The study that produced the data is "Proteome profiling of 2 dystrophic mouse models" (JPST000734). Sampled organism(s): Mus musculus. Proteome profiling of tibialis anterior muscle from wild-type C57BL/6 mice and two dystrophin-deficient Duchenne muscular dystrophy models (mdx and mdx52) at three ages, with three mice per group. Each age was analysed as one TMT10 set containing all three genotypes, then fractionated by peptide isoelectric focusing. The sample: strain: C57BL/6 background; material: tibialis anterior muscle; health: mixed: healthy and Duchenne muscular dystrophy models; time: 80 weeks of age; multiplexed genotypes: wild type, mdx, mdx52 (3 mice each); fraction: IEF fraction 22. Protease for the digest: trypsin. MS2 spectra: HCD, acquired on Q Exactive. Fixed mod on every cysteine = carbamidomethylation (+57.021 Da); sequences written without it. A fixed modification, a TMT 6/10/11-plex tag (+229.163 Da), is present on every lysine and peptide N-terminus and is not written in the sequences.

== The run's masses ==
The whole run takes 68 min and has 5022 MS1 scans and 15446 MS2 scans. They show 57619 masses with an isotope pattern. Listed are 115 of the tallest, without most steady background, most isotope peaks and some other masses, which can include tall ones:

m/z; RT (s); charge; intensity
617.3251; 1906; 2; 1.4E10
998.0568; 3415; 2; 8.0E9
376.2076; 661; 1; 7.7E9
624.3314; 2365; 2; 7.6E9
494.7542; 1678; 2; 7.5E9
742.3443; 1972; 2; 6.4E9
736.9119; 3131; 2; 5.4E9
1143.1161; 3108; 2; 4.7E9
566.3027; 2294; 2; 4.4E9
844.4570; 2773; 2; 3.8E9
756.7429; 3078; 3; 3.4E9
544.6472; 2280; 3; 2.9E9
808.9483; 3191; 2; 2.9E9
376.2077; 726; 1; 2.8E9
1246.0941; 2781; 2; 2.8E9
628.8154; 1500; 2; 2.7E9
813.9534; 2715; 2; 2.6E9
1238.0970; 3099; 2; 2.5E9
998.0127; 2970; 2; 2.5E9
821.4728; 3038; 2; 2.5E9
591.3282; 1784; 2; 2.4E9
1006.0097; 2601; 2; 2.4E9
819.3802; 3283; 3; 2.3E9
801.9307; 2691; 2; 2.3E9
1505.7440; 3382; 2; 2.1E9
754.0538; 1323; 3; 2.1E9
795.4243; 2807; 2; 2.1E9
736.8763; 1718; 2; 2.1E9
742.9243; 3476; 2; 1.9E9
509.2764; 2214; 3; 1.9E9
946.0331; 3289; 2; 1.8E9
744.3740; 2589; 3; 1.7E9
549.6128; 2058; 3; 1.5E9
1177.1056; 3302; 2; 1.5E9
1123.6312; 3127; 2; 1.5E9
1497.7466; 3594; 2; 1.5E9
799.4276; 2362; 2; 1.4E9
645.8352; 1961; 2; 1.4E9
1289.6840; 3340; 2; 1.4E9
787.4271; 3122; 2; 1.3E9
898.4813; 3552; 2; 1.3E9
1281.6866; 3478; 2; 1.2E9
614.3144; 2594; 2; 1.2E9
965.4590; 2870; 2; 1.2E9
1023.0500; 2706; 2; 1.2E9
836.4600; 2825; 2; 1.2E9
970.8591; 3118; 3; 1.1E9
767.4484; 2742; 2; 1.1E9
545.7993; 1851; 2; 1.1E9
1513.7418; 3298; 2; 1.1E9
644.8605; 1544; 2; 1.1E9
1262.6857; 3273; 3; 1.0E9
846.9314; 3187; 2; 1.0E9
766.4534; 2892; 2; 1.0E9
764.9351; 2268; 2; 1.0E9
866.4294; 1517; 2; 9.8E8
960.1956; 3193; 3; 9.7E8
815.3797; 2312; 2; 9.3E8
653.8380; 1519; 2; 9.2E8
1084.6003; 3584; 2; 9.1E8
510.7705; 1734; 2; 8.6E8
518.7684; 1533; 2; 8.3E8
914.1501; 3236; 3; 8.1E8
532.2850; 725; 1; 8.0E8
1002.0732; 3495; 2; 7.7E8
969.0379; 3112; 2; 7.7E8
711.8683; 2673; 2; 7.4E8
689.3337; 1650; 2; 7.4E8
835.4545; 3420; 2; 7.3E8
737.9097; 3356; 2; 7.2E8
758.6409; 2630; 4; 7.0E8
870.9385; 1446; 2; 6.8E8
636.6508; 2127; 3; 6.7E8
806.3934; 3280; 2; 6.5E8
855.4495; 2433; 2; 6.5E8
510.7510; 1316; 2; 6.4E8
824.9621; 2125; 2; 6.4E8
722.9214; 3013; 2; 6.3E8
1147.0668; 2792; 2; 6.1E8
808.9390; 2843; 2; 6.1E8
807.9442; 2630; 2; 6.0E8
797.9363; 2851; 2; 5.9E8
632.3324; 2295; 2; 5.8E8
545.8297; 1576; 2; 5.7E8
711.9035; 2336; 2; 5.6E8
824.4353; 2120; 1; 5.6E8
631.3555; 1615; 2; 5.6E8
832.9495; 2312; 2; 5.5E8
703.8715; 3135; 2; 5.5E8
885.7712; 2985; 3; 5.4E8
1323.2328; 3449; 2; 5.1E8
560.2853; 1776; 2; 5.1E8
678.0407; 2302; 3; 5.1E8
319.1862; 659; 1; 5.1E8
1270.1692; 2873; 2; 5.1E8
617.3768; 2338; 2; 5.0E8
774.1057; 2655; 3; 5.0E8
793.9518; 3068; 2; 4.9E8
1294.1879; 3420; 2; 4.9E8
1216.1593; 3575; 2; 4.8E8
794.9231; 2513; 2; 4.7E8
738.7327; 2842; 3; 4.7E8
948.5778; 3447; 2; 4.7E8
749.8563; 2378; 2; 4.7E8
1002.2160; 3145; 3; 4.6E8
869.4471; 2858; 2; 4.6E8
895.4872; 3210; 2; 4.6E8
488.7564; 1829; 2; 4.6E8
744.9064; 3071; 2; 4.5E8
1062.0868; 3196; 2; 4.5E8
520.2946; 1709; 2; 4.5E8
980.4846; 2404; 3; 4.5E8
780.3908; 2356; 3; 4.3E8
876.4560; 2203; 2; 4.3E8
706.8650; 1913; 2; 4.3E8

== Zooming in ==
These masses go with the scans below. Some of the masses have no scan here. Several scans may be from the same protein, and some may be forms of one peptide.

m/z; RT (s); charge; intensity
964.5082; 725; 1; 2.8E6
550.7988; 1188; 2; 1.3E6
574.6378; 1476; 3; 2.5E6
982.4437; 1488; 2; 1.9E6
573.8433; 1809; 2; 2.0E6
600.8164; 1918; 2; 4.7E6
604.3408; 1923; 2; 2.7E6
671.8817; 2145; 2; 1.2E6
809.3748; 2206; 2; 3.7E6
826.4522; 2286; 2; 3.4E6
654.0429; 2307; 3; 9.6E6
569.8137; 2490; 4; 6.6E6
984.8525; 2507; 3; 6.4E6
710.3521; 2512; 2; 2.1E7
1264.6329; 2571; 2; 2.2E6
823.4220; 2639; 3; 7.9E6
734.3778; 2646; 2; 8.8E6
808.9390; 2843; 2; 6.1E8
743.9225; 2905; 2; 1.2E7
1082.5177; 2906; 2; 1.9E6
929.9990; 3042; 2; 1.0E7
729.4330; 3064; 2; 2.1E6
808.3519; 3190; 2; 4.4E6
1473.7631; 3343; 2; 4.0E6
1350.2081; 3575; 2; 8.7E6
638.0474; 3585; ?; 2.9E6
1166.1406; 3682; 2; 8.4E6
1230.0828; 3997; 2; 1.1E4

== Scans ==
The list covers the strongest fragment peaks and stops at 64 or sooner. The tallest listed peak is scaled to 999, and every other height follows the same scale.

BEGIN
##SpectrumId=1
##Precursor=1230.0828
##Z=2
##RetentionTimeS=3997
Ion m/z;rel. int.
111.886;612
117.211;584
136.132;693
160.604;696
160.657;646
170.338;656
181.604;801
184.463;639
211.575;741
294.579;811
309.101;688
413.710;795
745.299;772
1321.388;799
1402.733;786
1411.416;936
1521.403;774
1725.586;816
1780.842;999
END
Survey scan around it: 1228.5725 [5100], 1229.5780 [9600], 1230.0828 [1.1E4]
Marked peaks: 1780.842 [y15]
Candidate peptides: {"GNYN[+0.9840]RGGMPNRGNYNQNFR": "30%", "GNYNRGGMPN[+0.9840]RGNYNQNFR": "10%", "GN[+0.9840]YNRGGMPNRGNYNQNFR": "10%", "GNYNRGGMPNRGNYNQ[+0.9840]NFR": "5%", "another sequence or form": "45%"}
Source protein: Heterogeneous nuclear ribonucleoprotein U (Hnrnpu, Q8VEK3), if the peptide is right

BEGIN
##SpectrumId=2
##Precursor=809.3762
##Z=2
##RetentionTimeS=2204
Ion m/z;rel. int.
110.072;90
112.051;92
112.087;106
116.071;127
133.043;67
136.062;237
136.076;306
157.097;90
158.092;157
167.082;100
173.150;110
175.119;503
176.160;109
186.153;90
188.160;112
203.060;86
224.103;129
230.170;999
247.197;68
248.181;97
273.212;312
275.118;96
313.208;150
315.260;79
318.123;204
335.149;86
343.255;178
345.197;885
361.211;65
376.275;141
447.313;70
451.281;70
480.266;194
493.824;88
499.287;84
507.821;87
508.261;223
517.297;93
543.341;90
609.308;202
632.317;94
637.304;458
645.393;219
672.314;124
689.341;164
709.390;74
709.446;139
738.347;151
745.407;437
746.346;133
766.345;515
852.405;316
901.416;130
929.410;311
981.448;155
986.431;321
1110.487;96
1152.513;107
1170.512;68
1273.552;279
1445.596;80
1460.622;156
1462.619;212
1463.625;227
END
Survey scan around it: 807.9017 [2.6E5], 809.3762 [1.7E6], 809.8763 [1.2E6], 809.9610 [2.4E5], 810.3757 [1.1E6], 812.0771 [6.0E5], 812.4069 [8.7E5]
Marked peaks: 175.119 [y1] | 335.149 [y2] | 632.317 [y5] | 689.341 [y6] | 852.405 [y7] | 981.448 [y8] | 1110.487 [y9] | 1273.552 [y10] | 345.197 [b1] | 508.261 [b2] | 637.304 [b3] | 766.345 [b4] | 929.410 [b5] | 986.431 [b6] | 1170.512 [b8] | 158.092 [y1-NH3] | 318.123 [y2-NH3] | 672.314 [y6-NH3] | 1152.513 [b8-H2O] | 480.266 [a2] | 609.308 [a3] | 738.347 [a4] | 901.416 [a5] | 112.087 [imm(R-NH3)] | 133.043 [imm(C(cam))] | 136.076 [imm(Y)] | 230.170 [intact tag]
Candidate peptides: {"DYEEYGPSICR": "99%"}
Source protein: Actin-related protein 3B (Actr3b, Q641P0)

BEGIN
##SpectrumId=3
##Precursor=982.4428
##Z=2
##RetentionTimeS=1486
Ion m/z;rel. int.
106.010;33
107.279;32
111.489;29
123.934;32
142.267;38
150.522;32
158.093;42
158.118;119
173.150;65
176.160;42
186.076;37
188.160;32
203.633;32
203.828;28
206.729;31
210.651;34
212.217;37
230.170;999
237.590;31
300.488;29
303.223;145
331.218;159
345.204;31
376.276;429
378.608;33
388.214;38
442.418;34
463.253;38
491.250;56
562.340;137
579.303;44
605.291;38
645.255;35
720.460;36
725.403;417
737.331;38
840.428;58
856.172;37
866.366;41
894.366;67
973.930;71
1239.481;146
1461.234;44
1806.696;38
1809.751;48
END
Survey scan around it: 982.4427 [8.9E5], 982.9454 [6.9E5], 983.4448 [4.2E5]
Marked peaks: 376.276 [y1] | 562.340 [y3] | 725.403 [y4] | 840.428 [y5] | 331.218 [b1] | 491.250 [b2] | 605.291 [b3] | 894.366 [b5] | 1239.481 [b8] | 303.223 [a1] | 463.253 [a2] | 866.366 [a5] | 973.930 [precursor-NH3++] | 230.170 [intact tag]
Candidate peptides: {"TCNCETEDYGEK": "99%"}
Source protein: Heterogeneous nuclear ribonucleoprotein U (Hnrnpu, Q8VEK3)

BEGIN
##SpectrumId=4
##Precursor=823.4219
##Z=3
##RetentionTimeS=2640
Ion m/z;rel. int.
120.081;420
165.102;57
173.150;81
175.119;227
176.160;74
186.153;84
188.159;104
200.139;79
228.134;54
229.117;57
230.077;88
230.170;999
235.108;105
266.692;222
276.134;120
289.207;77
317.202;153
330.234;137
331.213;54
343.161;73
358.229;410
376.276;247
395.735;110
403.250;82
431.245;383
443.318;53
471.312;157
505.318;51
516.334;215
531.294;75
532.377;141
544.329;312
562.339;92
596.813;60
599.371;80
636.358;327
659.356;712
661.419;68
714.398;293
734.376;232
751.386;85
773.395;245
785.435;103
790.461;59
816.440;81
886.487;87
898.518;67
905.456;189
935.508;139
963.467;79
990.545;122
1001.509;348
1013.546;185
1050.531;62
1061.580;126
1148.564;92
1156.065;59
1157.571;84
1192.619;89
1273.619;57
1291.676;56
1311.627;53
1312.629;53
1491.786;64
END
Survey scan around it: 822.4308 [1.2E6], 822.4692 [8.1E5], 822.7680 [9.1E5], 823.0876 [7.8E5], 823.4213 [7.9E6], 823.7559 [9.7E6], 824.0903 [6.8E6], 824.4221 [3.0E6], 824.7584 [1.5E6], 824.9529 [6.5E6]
Marked peaks: 175.119 [y1] | 532.377 [y2] | 266.692 [y2++] | 661.419 [y3] | 331.213 [y3++] | 790.461 [y4] | 395.735 [y4++] | 990.545 [y6] | 1061.580 [y7] | 531.294 [y7++] | 1192.619 [y8] | 596.813 [y8++] | 734.376 [y10++] | 905.456 [y13++] | 317.202 [b1] | 431.245 [b2] | 544.329 [b3] | 659.356 [b4] | 773.395 [b5] | 886.487 [b6] | 1001.509 [b7] | 289.207 [a1] | 403.250 [a2] | 516.334 [a3] | 200.139 [internal-NL-CO] | 228.134 [internal-NL] | 229.117 [internal-LN[+0.9840]] | 230.077 [internal-N[+0.9840]N] | 276.134 [internal-FQ] | 343.161 [internal-NLN[+0.9840]] | 120.081 [imm(F)] | 230.170 [intact tag]
Candidate peptides: {"SNLN[+0.9840]NIDFQMAAEEEKR": "99%"}
Source protein: Adenylosuccinate lyase (Adsl, P54822)

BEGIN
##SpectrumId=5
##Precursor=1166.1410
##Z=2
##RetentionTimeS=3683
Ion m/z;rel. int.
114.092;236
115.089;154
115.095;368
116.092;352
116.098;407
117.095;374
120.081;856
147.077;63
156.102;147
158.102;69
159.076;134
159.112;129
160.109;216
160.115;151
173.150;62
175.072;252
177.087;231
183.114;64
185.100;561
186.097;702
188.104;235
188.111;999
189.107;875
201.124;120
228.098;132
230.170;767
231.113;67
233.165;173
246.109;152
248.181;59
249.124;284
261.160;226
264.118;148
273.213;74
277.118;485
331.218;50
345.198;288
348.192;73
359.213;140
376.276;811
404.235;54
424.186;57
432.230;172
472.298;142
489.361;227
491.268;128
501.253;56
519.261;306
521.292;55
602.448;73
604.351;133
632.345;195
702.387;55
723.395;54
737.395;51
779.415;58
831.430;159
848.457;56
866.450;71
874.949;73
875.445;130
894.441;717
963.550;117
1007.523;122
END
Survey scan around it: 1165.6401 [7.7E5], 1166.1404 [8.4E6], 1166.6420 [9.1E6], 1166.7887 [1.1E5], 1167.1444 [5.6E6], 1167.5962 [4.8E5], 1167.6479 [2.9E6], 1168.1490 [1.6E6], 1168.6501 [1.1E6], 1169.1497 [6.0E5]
Marked peaks: 376.276 [y1] | 489.361 [y2] | 602.448 [y3] | 963.550 [y6] | 345.198 [b1] | 432.230 [b2] | 519.261 [b3] | 632.345 [b4] | 779.415 [b5] | 894.441 [b6] | 1007.523 [b7] | 501.253 [b3-H2O] | 404.235 [a2] | 491.268 [a3] | 604.351 [a4] | 866.450 [a6] | 348.192 [internal-SLF] | 120.081 [imm(F)] | 230.170 [intact tag]
Candidate peptides: {"DSSLFDIFTLSCNLLK": "99%"}
Source protein: Exportin-7 (Xpo7, Q9EPK7)

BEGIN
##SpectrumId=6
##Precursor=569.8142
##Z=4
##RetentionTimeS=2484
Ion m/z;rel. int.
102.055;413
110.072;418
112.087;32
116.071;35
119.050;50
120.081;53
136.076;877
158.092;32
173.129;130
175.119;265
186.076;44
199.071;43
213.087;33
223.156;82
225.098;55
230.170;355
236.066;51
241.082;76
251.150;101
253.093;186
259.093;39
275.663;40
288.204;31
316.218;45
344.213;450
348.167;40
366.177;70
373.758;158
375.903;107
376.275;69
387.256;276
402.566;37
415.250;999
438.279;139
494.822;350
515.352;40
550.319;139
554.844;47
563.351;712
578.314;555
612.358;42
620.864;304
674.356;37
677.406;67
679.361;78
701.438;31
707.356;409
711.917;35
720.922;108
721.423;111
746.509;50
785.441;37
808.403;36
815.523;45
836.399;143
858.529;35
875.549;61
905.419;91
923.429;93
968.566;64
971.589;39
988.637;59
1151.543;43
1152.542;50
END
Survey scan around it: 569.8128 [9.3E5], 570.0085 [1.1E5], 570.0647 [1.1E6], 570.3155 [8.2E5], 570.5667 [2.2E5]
Marked peaks: 175.119 [y1] | 746.509 [y4] | 373.758 [y4++] | 875.549 [y5] | 438.279 [y5++] | 988.637 [y6] | 494.822 [y6++] | 563.351 [y7++] | 375.903 [y7+++] | 620.864 [y8++] | 677.406 [y9++] | 720.922 [y10++] | 785.441 [y11++] | 344.213 [b1] | 415.250 [b2] | 578.314 [b3] | 707.356 [b4] | 836.399 [b5] | 923.429 [b6] | 1151.543 [b8] | 158.092 [y1-NH3] | 515.352 [y2-NH3] | 858.529 [y5-NH3] | 711.917 [y10-H2O++] | 905.419 [b6-H2O] | 316.218 [a1] | 387.256 [a2] | 550.319 [a3] | 679.361 [a4] | 808.403 [a5] | 223.156 [internal-HL-CO] | 225.098 [internal-DH-CO] | 241.082 [internal-EE-H2O] | 251.150 [internal-HL] | 253.093 [internal-DH] | 259.093 [internal-EE] | 366.177 [internal-LDH] | 701.438 [internal-ETLK] | 102.055 [imm(E)] | 110.072 [imm(H)] | 112.087 [imm(R-NH3)] | 136.076 [imm(Y)] | 230.170 [intact tag] | 721.423 [y10++ M+1] | 1152.542 [b8 M+1]
Candidate peptides: {"NAYEESLDHLETLKR": "99%"}
Source protein: Myosin-1 (Myh1, Q5SX40)

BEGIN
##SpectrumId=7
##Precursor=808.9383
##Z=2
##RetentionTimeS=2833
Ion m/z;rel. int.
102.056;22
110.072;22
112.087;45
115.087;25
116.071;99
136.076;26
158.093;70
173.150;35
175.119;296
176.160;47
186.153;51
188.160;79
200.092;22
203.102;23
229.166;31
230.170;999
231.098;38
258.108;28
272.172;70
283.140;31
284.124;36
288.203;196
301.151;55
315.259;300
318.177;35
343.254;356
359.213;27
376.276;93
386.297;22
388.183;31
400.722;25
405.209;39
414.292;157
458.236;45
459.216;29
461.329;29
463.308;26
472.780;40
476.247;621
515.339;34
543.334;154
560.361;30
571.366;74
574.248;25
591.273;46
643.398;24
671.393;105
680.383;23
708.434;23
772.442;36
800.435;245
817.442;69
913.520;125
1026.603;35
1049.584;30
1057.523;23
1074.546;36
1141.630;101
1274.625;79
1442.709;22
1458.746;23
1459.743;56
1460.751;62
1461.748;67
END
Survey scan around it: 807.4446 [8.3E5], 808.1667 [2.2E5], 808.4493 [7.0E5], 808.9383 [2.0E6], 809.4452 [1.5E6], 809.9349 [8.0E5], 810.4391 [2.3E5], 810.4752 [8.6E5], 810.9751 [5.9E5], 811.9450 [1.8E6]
Marked peaks: 175.119 [y1] | 318.177 [y2] | 405.209 [y3] | 476.247 [y4] | 591.273 [y5] | 817.442 [y7] | 1074.546 [y9] | 1274.625 [y11] | 343.254 [b1] | 414.292 [b2] | 543.334 [b3] | 671.393 [b4] | 800.435 [b5] | 913.520 [b6] | 1026.603 [b7] | 1141.630 [b8] | 158.093 [y1-NH3] | 301.151 [y2-NH3] | 388.183 [y3-NH3] | 458.236 [y4-H2O] | 459.216 [y4-NH3] | 574.248 [y5-NH3] | 1057.523 [y9-NH3] | 315.259 [a1] | 386.297 [a2] | 515.339 [a3] | 643.398 [a4] | 772.442 [a5] | 203.102 [internal-SE[+14.0157]-CO] | 231.098 [internal-SE[+14.0157]] | 258.108 [internal-EQ] | 102.056 [imm(E)] | 112.087 [imm(R-NH3)] | 230.170 [intact tag]
Candidate peptides: {"IAEQELLDASE[+14.0157]R": "90%"}
Source protein: Myosin-1 (Myh1, Q5SX40) (or a close relative)

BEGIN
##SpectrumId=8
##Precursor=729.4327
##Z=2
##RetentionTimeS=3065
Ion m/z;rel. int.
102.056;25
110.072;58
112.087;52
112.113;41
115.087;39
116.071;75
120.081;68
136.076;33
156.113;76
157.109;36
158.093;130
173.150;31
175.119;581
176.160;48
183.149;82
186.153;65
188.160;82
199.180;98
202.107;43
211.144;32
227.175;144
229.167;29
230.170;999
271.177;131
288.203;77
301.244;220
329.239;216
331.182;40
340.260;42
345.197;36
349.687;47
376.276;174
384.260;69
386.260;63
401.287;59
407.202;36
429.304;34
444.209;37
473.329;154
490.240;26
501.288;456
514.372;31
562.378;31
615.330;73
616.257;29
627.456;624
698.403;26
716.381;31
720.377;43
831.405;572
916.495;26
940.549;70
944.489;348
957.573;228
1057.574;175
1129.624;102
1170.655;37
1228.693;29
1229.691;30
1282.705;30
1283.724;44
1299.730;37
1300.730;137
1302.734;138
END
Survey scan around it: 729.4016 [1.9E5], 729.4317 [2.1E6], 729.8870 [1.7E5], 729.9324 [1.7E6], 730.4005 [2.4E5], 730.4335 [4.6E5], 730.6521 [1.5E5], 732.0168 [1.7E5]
Marked peaks: 175.119 [y1] | 288.203 [y2] | 401.287 [y3] | 514.372 [y4] | 627.456 [y5] | 957.573 [y8] | 1129.624 [y10] | 329.239 [b1] | 386.260 [b2] | 501.288 [b3] | 615.330 [b4] | 716.381 [b5] | 831.405 [b6] | 944.489 [b7] | 1057.574 [b8] | 1170.655 [b9] | 157.109 [y1-H2O] | 158.093 [y1-NH3] | 271.177 [y2-NH3] | 384.260 [y3-NH3] | 940.549 [y8-NH3] | 301.244 [a1] | 916.495 [a7] | 199.180 [internal-LI-CO] | 227.175 [internal-LI] | 340.260 [internal-LII] | 444.209 [internal-NTDL] | 112.087 [imm(R-NH3)] | 230.170 [intact tag]
Candidate peptides: {"VGDNTDLIILR": "99%"}
Source protein: Adenylosuccinate lyase (Adsl, P54822)

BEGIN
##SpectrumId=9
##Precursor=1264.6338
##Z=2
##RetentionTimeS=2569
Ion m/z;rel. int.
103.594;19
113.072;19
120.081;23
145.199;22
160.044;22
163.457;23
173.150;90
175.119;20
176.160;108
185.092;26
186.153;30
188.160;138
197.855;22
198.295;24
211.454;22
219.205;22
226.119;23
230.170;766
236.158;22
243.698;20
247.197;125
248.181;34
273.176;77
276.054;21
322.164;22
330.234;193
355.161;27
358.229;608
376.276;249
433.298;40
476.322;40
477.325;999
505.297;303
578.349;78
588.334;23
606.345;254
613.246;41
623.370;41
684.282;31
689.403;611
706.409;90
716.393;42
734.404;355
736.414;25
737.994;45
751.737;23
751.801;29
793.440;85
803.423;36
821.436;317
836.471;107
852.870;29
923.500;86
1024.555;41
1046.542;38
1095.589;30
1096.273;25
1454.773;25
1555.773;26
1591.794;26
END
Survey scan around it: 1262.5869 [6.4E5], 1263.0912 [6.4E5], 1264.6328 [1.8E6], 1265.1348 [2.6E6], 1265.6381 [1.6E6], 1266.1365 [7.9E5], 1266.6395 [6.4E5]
Marked peaks: 376.276 [y1] | 477.325 [y2] | 689.403 [y4] | 836.471 [y5] | 923.500 [y6] | 1024.555 [y7] | 1095.589 [y8] | 358.229 [b1] | 505.297 [b2] | 606.345 [b3] | 734.404 [b4] | 821.436 [b5] | 1046.542 [b8] | 588.334 [b3-H2O] | 716.393 [b4-H2O] | 803.423 [b5-H2O] | 330.234 [a1] | 578.349 [a3] | 706.409 [a4] | 793.440 [a5] | 185.092 [internal-SP] | 226.119 [internal-PGA] | 355.161 [internal-PGAE] | 613.246 [internal-PGAEEE] | 120.081 [imm(F)] | 230.170 [intact tag]
Candidate peptides: {"QFTQSPGAEEEATSFPDTK": "99%"}
Source protein: Synemin (Synm, Q70IV5)

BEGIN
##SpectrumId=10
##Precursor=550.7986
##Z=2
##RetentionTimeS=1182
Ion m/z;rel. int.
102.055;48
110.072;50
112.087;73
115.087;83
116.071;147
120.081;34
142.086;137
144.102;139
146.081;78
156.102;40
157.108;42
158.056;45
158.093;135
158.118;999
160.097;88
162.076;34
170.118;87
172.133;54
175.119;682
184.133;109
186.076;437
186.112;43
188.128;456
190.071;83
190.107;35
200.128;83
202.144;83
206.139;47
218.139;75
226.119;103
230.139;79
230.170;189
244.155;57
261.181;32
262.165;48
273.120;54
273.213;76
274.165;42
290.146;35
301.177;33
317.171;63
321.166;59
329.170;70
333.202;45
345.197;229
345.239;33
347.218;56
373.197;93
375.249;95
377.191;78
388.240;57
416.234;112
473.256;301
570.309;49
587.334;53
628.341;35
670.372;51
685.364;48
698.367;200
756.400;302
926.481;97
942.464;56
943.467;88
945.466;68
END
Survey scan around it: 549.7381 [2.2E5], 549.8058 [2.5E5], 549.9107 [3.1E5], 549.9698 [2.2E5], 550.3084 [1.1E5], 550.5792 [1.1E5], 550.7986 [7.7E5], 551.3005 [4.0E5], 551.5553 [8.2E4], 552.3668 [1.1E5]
Marked peaks: 175.119 [y1] | 290.146 [y2] | 628.341 [y5] | 685.364 [y6] | 756.400 [y7] | 345.197 [b1] | 416.234 [b2] | 473.256 [b3] | 570.309 [b4] | 698.367 [b5] | 926.481 [b7] | 157.108 [y1-H2O] | 158.093 [y1-NH3] | 273.120 [y2-NH3] | 388.240 [a2] | 670.372 [a5] | 226.119 [internal-AGP] | 112.087 [imm(R-NH3)] | 230.170 [intact tag]
Candidate peptides: {"N[+0.9840]AGPQIDR": "99%"}
Source protein: Glycogen debranching enzyme (Agl, F8VPN4)

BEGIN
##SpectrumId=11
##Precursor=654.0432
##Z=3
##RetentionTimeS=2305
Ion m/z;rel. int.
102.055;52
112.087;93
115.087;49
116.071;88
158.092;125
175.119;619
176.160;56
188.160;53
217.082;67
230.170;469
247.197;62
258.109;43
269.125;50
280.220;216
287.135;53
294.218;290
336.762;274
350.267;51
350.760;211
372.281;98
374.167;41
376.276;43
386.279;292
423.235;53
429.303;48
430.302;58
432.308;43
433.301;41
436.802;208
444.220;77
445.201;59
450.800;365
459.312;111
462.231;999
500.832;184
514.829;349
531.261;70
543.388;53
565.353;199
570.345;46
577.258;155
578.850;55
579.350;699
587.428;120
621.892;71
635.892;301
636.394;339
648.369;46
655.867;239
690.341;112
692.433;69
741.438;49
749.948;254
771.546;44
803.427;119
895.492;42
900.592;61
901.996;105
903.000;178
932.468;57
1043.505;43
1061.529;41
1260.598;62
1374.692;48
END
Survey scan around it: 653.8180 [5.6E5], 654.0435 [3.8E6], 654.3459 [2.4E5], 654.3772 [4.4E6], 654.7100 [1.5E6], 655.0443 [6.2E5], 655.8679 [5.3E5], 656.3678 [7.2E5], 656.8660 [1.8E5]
Marked peaks: 175.119 [y1] | 462.231 [y4] | 577.258 [y5] | 690.341 [y6] | 803.427 [y7] | 932.468 [y8] | 1260.598 [y11] | 587.428 [b1] | 294.218 [b1++] | 350.760 [b2++] | 771.546 [b3] | 386.279 [b3++] | 900.592 [b4] | 450.800 [b4++] | 514.829 [b5++] | 579.350 [b6++] | 635.892 [b7++] | 692.433 [b8++] | 749.948 [b9++] | 158.092 [y1-NH3] | 287.135 [y2-NH3] | 374.167 [y3-NH3] | 444.220 [y4-H2O] | 445.201 [y4-NH3] | 1043.505 [y9-NH3] | 570.345 [b6-H2O++] | 741.438 [b9-NH3++] | 648.369 [precursor-NH3+++] | 217.082 [internal-SE] | 258.109 [internal-EQ] | 102.055 [imm(E)] | 112.087 [imm(R-NH3)] | 230.170 [intact tag] | 636.394 [b7++ M+1]
Candidate peptides: {"KIAEQELLDASER": "99%"}
Source protein: Myosin-1 (Myh1, Q5SX40) (or a close relative)

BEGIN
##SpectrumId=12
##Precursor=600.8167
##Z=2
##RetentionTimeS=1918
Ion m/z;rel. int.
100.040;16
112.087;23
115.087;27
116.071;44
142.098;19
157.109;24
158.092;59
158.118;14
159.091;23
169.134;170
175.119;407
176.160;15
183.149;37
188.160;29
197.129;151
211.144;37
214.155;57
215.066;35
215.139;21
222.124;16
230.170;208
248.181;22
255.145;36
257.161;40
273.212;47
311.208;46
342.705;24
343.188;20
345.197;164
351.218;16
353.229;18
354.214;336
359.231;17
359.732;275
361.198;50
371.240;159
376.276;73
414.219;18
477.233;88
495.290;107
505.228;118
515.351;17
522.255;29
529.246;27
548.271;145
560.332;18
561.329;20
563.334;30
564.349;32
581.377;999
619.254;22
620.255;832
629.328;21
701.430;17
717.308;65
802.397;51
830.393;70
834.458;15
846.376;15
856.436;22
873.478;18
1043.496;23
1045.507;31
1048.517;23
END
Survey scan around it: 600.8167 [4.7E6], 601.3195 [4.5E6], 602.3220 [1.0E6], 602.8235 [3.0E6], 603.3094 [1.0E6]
Marked peaks: 175.119 [y1] | 371.240 [y3] | 581.377 [y5] | 856.436 [y7] | 345.197 [b1] | 505.228 [b2] | 620.255 [b3] | 717.308 [b4] | 830.393 [b5] | 157.109 [y1-H2O] | 158.092 [y1-NH3] | 257.161 [y2-NH3] | 353.229 [y3-H2O] | 354.214 [y3-NH3] | 564.349 [y5-NH3] | 477.233 [a2] | 802.397 [a5] | 169.134 [internal-PV-CO] | 183.149 [internal-PI-CO] | 197.129 [internal-PV] | 211.144 [internal-PI] | 112.087 [imm(R-NH3)] | 230.170 [intact tag]
Candidate peptides: {"DCDPIPVR": "98%"}
Source protein: Thrombomodulin (Thbd, P15306)

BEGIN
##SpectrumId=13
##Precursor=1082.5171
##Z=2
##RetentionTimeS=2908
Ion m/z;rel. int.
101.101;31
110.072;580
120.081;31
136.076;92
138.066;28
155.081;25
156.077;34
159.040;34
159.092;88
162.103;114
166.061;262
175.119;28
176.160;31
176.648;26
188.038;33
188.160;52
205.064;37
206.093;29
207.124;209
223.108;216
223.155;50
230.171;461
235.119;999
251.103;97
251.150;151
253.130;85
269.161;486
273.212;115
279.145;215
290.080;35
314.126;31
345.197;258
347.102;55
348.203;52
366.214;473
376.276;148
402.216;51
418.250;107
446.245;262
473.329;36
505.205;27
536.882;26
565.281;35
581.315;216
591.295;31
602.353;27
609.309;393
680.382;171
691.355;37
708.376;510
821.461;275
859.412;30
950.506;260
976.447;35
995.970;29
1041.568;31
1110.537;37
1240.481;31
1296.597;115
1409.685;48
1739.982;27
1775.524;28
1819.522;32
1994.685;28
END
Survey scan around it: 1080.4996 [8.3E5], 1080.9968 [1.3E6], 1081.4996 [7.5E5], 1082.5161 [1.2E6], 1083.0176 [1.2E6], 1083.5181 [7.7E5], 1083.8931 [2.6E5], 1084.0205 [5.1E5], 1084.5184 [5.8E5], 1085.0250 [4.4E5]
Marked peaks: 269.161 [y2] | 366.214 [y3] | 345.197 [b1] | 446.245 [b2] | 609.309 [b3] | 708.376 [b4] | 821.461 [b5] | 950.506 [b6] | 1110.537 [b7] | 1296.597 [b9] | 1409.685 [b10] | 251.150 [y2-H2O] | 348.203 [y3-H2O] | 691.355 [y7-CH4SO] | 591.295 [b3-H2O] | 418.250 [a2] | 581.315 [a3] | 680.382 [a4] | 205.064 [internal-GM[+15.9949]] | 207.124 [internal-PH-CO] | 235.119 [internal-PH] | 290.080 [internal-EC] | 347.102 [internal-CEG] | 110.072 [imm(H)] | 136.076 [imm(Y)] | 230.171 [intact tag]
Candidate peptides: {"DTYVIECEGIGM[+15.9949]ANPHL": "99%"}
Source protein: RNA 3'-terminal phosphate cyclase (RtcA, Q9D7H3)

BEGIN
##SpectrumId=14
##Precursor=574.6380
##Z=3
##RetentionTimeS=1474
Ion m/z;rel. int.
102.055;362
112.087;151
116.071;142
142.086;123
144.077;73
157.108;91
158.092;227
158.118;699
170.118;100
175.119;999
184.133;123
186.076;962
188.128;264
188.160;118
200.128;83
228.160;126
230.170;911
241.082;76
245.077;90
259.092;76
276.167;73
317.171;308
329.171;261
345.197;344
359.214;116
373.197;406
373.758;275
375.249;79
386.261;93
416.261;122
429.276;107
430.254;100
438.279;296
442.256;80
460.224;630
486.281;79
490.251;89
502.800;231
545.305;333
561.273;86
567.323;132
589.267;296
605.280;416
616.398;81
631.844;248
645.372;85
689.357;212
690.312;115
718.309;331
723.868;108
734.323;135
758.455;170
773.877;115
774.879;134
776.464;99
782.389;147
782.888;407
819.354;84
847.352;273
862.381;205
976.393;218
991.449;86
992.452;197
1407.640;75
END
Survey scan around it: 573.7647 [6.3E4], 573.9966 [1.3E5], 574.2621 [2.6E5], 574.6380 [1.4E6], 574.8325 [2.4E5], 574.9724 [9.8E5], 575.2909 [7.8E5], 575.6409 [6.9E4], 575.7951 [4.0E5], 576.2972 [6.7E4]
Marked peaks: 175.119 [y1] | 276.167 [y2] | 373.758 [y4++] | 438.279 [y5++] | 502.800 [y6++] | 567.323 [y7++] | 631.844 [y8++] | 689.357 [y9++] | 345.197 [b1] | 460.224 [b2] | 589.267 [b3] | 718.309 [b4] | 847.352 [b5] | 976.393 [b6] | 723.868 [b8++] | 157.108 [y1-H2O] | 158.092 [y1-NH3] | 616.398 [y3-NH3] | 429.276 [y5-H2O++] | 561.273 [a3] | 690.312 [a4] | 819.354 [a5] | 102.055 [imm(E)] | 112.087 [imm(R-NH3)] | 230.170 [intact tag]
Candidate peptides: {"DDEEEELKTR": "99%"}
Source protein: Beta-catenin-like protein 1 (Ctnnbl1, Q9CWL8)

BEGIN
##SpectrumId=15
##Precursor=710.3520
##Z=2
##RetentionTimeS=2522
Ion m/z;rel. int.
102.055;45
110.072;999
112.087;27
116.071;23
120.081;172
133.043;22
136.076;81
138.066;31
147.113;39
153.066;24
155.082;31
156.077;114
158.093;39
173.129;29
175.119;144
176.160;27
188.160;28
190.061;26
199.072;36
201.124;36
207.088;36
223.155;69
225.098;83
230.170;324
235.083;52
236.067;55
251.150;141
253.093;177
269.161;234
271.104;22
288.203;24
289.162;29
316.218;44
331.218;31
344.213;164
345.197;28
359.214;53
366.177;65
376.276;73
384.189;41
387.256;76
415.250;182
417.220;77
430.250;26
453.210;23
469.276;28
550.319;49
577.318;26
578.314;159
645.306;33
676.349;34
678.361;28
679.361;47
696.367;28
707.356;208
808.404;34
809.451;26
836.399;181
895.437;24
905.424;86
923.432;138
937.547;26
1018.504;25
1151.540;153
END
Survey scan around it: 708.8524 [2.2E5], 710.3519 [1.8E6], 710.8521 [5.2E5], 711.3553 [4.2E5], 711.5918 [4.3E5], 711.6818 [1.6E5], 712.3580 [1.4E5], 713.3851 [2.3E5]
Against scan 6, the neutral mass is about 856.54 Da lighter. The peaks in common include that scan's b1, b2, b3, b4, b5, b6 and b8.
Marked peaks: 269.161 [y2] | 384.189 [y3] | 344.213 [b1] | 415.250 [b2] | 578.314 [b3] | 707.356 [b4] | 836.399 [b5] | 923.432 [b6] | 1151.540 [b8] | 251.150 [y2-H2O] | 366.177 [y3-H2O] | 905.424 [b6-H2O] | 1018.504 [b7-H2O] | 316.218 [a1] | 387.256 [a2] | 550.319 [a3] | 679.361 [a4] | 808.404 [a5] | 895.437 [a6] | 173.129 [internal-SL-CO] | 201.124 [internal-SL] | 225.098 [internal-DH-CO] | 253.093 [internal-DH] | 453.210 [internal-SLDH] | 102.055 [imm(E)] | 110.072 [imm(H)] | 136.076 [imm(Y)] | 230.170 [intact tag]
Candidate peptides: {"NAYEESLDHL": "99%"}
Source protein: Myosin-1 (Myh1, Q5SX40) (or a close relative)

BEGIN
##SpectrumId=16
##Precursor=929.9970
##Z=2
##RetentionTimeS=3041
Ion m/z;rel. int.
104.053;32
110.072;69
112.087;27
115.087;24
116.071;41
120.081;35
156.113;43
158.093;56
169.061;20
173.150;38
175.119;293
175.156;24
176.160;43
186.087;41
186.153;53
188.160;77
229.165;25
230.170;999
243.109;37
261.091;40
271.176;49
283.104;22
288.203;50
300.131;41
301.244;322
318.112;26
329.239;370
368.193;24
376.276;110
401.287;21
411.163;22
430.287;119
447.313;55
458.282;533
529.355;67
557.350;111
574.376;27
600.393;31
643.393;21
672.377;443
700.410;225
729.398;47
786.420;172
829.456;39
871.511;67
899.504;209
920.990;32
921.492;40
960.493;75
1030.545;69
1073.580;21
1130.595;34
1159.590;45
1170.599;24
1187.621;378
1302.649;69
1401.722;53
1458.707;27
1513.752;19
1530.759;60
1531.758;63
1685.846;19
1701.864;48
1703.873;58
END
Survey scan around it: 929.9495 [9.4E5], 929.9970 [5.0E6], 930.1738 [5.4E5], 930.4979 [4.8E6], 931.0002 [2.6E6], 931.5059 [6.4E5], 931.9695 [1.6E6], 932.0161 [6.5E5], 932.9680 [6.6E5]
Marked peaks: 175.119 [y1] | 288.203 [y2] | 401.287 [y3] | 643.393 [y6] | 700.410 [y7] | 829.456 [y8] | 960.493 [y9] | 1073.580 [y10] | 1130.595 [y11] | 1187.621 [y12] | 1302.649 [y13] | 1401.722 [y14] | 1530.759 [y15] | 329.239 [b1] | 458.282 [b2] | 557.350 [b3] | 672.377 [b4] | 729.398 [b5] | 786.420 [b6] | 899.504 [b7] | 1030.545 [b8] | 1159.590 [b9] | 1458.707 [b13] | 158.093 [y1-NH3] | 271.176 [y2-NH3] | 1170.599 [y12-NH3] | 301.244 [a1] | 430.287 [a2] | 871.511 [a7] | 920.990 [precursor-H2O++] | 921.492 [precursor-NH3++] | 186.087 [internal-GQ] | 243.109 [internal-GGQ] | 261.091 [internal-ME] | 300.131 [internal-GGGQ] | 318.112 [internal-MEG] | 104.053 [imm(M)] | 112.087 [imm(R-NH3)] | 230.170 [intact tag] | 1531.758 [y15 M+1]
Candidate peptides: {"VEVDGGIMEGGGQILR": "99%"}
Source protein: RNA 3'-terminal phosphate cyclase (RtcA, Q9D7H3)

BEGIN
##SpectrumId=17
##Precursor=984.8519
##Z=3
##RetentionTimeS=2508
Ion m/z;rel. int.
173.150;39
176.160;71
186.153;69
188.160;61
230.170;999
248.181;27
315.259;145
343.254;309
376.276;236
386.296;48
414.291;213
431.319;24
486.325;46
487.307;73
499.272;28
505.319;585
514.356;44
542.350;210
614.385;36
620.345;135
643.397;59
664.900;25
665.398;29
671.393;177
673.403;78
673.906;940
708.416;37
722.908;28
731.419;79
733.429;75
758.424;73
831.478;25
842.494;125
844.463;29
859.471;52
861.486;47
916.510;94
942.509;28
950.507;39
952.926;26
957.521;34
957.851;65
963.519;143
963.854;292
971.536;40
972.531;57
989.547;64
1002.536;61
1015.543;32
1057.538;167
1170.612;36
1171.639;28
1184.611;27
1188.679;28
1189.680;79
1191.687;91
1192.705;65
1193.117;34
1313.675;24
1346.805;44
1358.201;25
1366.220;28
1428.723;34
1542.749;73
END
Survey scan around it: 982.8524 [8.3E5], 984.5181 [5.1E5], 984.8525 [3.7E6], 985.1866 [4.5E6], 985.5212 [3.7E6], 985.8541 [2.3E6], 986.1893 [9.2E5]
Marked peaks: 376.276 [y1] | 505.319 [y2] | 620.345 [y3] | 733.429 [y4] | 861.486 [y5] | 989.547 [y6] | 1346.805 [y7] | 673.906 [y7++] | 916.510 [y11++] | 343.254 [b1] | 414.291 [b2] | 542.350 [b3] | 671.393 [b4] | 758.424 [b5] | 859.471 [b6] | 487.307 [y2-H2O] | 844.463 [y5-NH3] | 971.536 [y6-H2O] | 664.900 [y7-H2O++] | 665.398 [y7-NH3++] | 942.509 [b7-CH4SO] | 1057.538 [b8-CH4SO] | 1542.749 [b12-CH4SO] | 315.259 [a1] | 386.296 [a2] | 514.356 [a3] | 643.397 [a4] | 831.478 [a6] | 963.519 [precursor-CH4SO+++] | 486.325 [internal-KQ] | 614.385 [internal-KQQ] | 230.170 [intact tag] | 963.854 [precursor-CH4SO+++ M+1]
Candidate peptides: {"LAQESTM[+15.9949]DVE[+14.0157]ND[+14.0157]KQQLDEK": "40%", "LAQESTM[+15.9949]D[+14.0157]VE[+14.0157]NDKQQLDEK": "20%", "another sequence or form": "40%"}
The peaks do not settle the modification site.
Source protein: Myosin-1 (Myh1, Q5SX40), if the peptide is right

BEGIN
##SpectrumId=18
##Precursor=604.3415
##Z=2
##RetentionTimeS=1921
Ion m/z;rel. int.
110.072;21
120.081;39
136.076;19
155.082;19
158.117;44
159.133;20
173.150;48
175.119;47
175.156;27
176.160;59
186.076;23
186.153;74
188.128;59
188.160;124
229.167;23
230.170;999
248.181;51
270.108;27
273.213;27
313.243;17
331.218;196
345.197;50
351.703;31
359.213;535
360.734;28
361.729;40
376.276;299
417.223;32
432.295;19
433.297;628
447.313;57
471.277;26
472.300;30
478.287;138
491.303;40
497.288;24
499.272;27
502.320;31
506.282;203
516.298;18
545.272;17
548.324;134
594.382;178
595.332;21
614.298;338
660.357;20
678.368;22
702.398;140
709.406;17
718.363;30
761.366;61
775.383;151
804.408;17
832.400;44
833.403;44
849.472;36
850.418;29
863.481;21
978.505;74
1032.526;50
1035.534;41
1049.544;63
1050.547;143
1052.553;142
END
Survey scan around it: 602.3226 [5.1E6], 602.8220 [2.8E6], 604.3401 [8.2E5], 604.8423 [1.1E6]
Marked peaks: 376.276 [y1] | 433.297 [y2] | 548.324 [y3] | 702.398 [y5] | 351.703 [y5++] | 849.472 [y6] | 359.213 [b1] | 506.282 [b2] | 660.357 [b4] | 775.383 [b5] | 832.400 [b6] | 331.218 [a1] | 478.287 [a2] | 804.408 [a6] | 595.332 [precursor-H2O++] | 155.082 [internal-PG] | 270.108 [internal-PGD] | 120.081 [imm(F)] | 230.170 [intact tag] | 833.403 [b6 M+1]
Candidate peptides: {"EFPGDGK": "95%"}
Source protein: Synemin (Synm, Q70IV5)

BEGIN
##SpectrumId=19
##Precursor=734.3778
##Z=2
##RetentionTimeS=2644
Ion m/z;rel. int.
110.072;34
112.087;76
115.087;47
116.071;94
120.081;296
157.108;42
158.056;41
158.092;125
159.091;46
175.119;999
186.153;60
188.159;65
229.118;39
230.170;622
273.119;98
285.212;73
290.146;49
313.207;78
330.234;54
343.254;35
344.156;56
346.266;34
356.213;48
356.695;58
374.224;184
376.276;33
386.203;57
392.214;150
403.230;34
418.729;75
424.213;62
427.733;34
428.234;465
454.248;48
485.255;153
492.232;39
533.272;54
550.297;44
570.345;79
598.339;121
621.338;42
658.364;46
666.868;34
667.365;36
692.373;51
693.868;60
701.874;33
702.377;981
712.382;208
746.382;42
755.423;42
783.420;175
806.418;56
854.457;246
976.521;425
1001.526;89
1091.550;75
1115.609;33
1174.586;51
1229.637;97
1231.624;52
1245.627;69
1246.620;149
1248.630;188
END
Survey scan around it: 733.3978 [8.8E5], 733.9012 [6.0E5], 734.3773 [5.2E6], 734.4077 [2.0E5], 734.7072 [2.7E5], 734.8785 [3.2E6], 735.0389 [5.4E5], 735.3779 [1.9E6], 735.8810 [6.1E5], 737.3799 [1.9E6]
Marked peaks: 175.119 [y1] | 290.146 [y2] | 403.230 [y3] | 550.297 [y4] | 621.338 [y5] | 692.373 [y6] | 806.418 [y7] | 976.521 [y9] | 1091.550 [y10] | 492.232 [b2] | 157.108 [y1-H2O] | 158.092 [y1-NH3] | 273.119 [y2-NH3] | 386.203 [y3-NH3] | 533.272 [y4-NH3] | 428.234 [b2-CH4SO] | 485.255 [b3-CH4SO] | 598.339 [b4-CH4SO] | 712.382 [b5-CH4SO] | 783.420 [b6-CH4SO] | 854.457 [b7-CH4SO] | 1001.526 [b8-CH4SO] | 1229.637 [b10-CH4SO] | 702.377 [precursor-CH4SO++] | 112.087 [imm(R-NH3)] | 120.081 [imm(F)] | 230.170 [intact tag]
Candidate peptides: {"M[+15.9949]DGINAAFLDR": "99%"}
Source protein: Endonuclease/exonuclease/phosphatase family domain-containing protein 1 (Eepd1, Q3TGW2)

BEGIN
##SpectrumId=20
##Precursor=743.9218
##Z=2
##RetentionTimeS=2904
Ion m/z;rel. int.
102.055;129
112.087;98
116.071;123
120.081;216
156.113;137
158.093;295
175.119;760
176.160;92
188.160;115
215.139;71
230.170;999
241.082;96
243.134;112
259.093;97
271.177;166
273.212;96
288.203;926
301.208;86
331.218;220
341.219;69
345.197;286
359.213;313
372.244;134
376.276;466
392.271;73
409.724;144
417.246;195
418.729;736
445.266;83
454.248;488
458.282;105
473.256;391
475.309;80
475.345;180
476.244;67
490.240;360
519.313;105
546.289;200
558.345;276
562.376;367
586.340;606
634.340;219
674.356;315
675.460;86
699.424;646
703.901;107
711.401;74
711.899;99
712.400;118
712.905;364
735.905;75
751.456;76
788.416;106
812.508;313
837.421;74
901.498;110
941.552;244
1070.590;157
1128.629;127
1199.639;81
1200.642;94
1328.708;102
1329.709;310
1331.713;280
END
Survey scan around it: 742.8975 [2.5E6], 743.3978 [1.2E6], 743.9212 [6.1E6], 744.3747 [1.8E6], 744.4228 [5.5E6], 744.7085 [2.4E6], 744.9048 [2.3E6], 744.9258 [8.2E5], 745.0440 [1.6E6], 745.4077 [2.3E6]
Marked peaks: 175.119 [y1] | 288.203 [y2] | 417.246 [y3] | 546.289 [y4] | 788.416 [y6] | 901.498 [y7] | 1128.629 [y9] | 359.213 [b1] | 473.256 [b2] | 586.340 [b3] | 699.424 [b4] | 812.508 [b5] | 941.552 [b6] | 1070.590 [b7] | 1199.639 [b8] | 158.093 [y1-NH3] | 271.177 [y2-NH3] | 331.218 [a1] | 445.266 [a2] | 558.345 [a3] | 215.139 [internal-LE-CO] | 241.082 [internal-EE-H2O] | 243.134 [internal-LE] | 259.093 [internal-EE] | 341.219 [internal-NLL] | 102.055 [imm(E)] | 112.087 [imm(R-NH3)] | 230.170 [intact tag] | 1200.642 [b8 M+1]
Candidate peptides: {"ENLLLEEELR": "99%"}
Source protein: Synemin (Synm, Q70IV5)

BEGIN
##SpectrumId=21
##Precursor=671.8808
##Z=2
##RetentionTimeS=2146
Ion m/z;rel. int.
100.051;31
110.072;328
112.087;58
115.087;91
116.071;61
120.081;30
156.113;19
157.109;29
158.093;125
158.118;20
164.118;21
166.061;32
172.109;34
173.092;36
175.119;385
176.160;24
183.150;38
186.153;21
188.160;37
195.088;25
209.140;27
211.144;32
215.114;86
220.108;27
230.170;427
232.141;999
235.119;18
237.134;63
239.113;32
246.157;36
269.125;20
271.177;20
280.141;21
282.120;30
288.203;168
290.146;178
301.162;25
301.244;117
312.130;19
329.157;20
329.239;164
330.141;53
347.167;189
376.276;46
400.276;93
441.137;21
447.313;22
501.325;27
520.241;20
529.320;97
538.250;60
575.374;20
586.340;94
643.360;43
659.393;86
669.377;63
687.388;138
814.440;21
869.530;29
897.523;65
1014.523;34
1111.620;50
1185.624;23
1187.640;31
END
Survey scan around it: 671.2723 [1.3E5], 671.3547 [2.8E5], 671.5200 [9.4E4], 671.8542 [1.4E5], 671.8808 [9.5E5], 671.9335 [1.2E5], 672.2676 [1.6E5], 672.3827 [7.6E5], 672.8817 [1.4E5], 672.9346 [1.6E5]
Marked peaks: 175.119 [y1] | 232.141 [y2] | 347.167 [y3] | 814.440 [y8] | 1014.523 [y10] | 329.239 [b1] | 400.276 [b2] | 529.320 [b3] | 586.340 [b4] | 687.388 [b5] | 897.523 [b7] | 1111.620 [b9] | 157.109 [y1-H2O] | 158.093 [y1-NH3] | 215.114 [y2-NH3] | 329.157 [y3-H2O] | 330.141 [y3-NH3] | 669.377 [b5-H2O] | 301.244 [a1] | 501.325 [a3] | 659.393 [a5] | 869.530 [a7] | 183.150 [internal-PL-CO] | 211.144 [internal-PL] | 112.087 [imm(R-NH3)] | 230.170 [intact tag]
Candidate peptides: {"VAEGTPLVDGR": "99%"}
Source protein: Delta(14)-sterol reductase LBR (Lbr, Q3U9G9)

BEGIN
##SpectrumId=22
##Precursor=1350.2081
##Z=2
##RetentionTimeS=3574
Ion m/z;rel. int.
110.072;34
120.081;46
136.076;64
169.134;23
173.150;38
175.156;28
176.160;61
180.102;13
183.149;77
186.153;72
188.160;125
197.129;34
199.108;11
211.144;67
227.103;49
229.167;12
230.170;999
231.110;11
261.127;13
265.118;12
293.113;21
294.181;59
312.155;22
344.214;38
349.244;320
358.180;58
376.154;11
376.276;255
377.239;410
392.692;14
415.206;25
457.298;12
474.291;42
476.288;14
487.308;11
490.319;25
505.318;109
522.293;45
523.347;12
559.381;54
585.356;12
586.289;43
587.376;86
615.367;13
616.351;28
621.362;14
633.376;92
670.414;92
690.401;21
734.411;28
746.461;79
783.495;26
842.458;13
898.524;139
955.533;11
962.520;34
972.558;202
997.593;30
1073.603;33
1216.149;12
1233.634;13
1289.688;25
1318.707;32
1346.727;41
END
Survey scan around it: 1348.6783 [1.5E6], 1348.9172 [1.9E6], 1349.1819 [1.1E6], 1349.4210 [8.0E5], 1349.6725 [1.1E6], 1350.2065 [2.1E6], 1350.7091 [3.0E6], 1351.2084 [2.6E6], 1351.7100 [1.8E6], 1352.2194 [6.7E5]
Marked peaks: 376.276 [y1] | 505.318 [y2] | 633.376 [y3] | 746.461 [y4] | 972.558 [y6] | 1073.603 [y7] | 1233.634 [y8] | 1346.727 [y9] | 377.239 [b1] | 474.291 [b2] | 587.376 [b3] | 734.411 [b4] | 962.520 [b6] | 487.308 [y2-H2O] | 615.367 [y3-H2O] | 616.351 [y3-NH3] | 955.533 [y6-NH3] | 670.414 [b4-CH4SO] | 783.495 [b5-CH4SO] | 898.524 [b6-CH4SO] | 997.593 [b7-CH4SO] | 349.244 [a1] | 559.381 [a3] | 183.149 [internal-PL-CO] | 199.108 [internal-TP] | 211.144 [internal-PL] | 227.103 [internal-PE] | 261.127 [internal-LM[+15.9949]] | 265.118 [internal-YE-CO] | 293.113 [internal-YE] | 358.180 [internal-PLM[+15.9949]] | 376.154 [internal-M[+15.9949]LD] | 586.289 [internal-PLM[+15.9949]LD] | 120.081 [imm(F)] | 136.076 [imm(Y)] | 230.170 [intact tag]
Candidate peptides: {"FPLM[+15.9949]LDVYELCTPELQEK": "99%"}
Source protein: Ubiquitin carboxyl-terminal hydrolase 14 (Usp14, Q9JMA1)

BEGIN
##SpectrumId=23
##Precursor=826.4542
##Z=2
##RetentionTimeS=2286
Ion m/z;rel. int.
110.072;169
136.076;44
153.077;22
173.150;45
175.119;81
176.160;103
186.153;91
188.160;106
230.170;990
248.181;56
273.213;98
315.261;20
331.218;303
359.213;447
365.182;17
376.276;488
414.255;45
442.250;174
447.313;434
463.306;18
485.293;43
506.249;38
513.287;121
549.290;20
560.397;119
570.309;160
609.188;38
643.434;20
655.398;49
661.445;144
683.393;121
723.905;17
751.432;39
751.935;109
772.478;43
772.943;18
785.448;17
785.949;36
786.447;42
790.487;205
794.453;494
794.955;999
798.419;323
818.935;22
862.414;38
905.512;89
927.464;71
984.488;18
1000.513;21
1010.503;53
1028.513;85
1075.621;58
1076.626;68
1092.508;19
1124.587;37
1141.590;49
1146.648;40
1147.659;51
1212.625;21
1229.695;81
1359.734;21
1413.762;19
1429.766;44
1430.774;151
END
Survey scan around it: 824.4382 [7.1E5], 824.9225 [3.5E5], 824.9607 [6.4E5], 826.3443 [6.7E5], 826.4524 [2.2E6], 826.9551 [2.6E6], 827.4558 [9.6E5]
Marked peaks: 376.276 [y1] | 447.313 [y2] | 560.397 [y3] | 661.445 [y4] | 790.487 [y5] | 905.512 [y6] | 1075.621 [y8] | 1146.648 [y9] | 359.213 [b1] | 506.249 [b2] | 862.414 [b6] | 1092.508 [b8] | 643.434 [y4-H2O] | 772.478 [y5-H2O] | 1229.695 [y10-CH4SO] | 442.250 [b2-CH4SO] | 513.287 [b3-CH4SO] | 570.309 [b4-CH4SO] | 683.393 [b5-CH4SO] | 798.419 [b6-CH4SO] | 927.464 [b7-CH4SO] | 1028.513 [b8-CH4SO] | 1141.590 [b9-CH4SO] | 1212.625 [b10-CH4SO] | 331.218 [a1] | 549.290 [a3] | 794.453 [precursor-CH4SO++] | 230.170 [intact tag] | 1076.626 [y8 M+1] | 1147.659 [y9 M+1]
Candidate peptides: {"EM[+15.9949]AGLDETIAK": "99%"}
Source protein: Myosin-1 (Myh1, Q5SX40) (or a close relative)

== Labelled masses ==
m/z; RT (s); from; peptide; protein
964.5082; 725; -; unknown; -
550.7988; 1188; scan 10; N[+0.9840]AGPQIDR; Agl
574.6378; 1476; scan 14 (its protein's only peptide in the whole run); DDEEEELKTR; Ctnnbl1 (rests on one peptide)
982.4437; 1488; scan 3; TCNCETEDYGEK; Hnrnpu
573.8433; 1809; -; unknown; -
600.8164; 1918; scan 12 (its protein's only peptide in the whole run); DCDPIPVR; Thbd (rests on one peptide)
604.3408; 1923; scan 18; EFPGDGK; Synm
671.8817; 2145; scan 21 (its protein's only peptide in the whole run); VAEGTPLVDGR; Lbr (rests on one peptide)
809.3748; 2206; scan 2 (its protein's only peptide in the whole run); DYEEYGPSICR; Actr3b (rests on one peptide)
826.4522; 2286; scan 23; EM[+15.9949]AGLDETIAK; Myh1 (or a close relative)
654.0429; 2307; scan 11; KIAEQELLDASER; Myh1 (or a close relative)
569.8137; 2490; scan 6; NAYEESLDHLETLKR; Myh1
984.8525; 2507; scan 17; LAQESTM[+15.9949]DVE[+14.0157]ND[+14.0157]KQQLDEK (only a guess); Myh1, if the peptide is right
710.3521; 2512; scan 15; NAYEESLDHL; Myh1 (or a close relative)
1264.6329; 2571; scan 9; QFTQSPGAEEEATSFPDTK; Synm
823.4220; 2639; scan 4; SNLN[+0.9840]NIDFQMAAEEEKR; Adsl
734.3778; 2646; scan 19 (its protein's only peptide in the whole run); M[+15.9949]DGINAAFLDR; Eepd1 (rests on one peptide)
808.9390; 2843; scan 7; IAEQELLDASE[+14.0157]R; Myh1 (or a close relative)
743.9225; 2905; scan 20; ENLLLEEELR; Synm
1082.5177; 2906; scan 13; DTYVIECEGIGM[+15.9949]ANPHL; RtcA
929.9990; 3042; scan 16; VEVDGGIMEGGGQILR; RtcA
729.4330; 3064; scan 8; VGDNTDLIILR; Adsl
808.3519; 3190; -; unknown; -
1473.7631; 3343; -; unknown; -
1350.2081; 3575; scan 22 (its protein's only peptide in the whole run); FPLM[+15.9949]LDVYELCTPELQEK; Usp14 (rests on one peptide)
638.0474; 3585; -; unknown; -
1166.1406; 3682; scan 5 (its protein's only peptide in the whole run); DSSLFDIFTLSCNLLK; Xpo7 (rests on one peptide)
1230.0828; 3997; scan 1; GNYN[+0.9840]RGGMPNRGNYNQNFR (only a guess); Hnrnpu, if the peptide is right

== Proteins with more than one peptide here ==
- Scans 4 and 8: 2 peptides of Adenylosuccinate lyase (Adsl, P54822). These scans cover residues 67-83 and 115-125 of its 484 residues.
- Scans 6, 7, 11, 15 and 23: 5 peptides of Myosin-1 (Myh1, Q5SX40). These scans cover residues 988-998, 1493-1507 and 1707-1719 of its 1942 residues. 4 of the peptides could also come from a close relative. Scan 17 may belong here too.
- Scans 9, 18 and 20: 3 peptides of Synemin (Synm, Q70IV5). These scans cover residues 35-44, 651-669 and 677-683 of its 1561 residues.
- Scans 13 and 16: 2 peptides of RNA 3'-terminal phosphate cyclase (RtcA, Q9D7H3). These scans cover residues 6-21 and 350-366 of its 366 residues.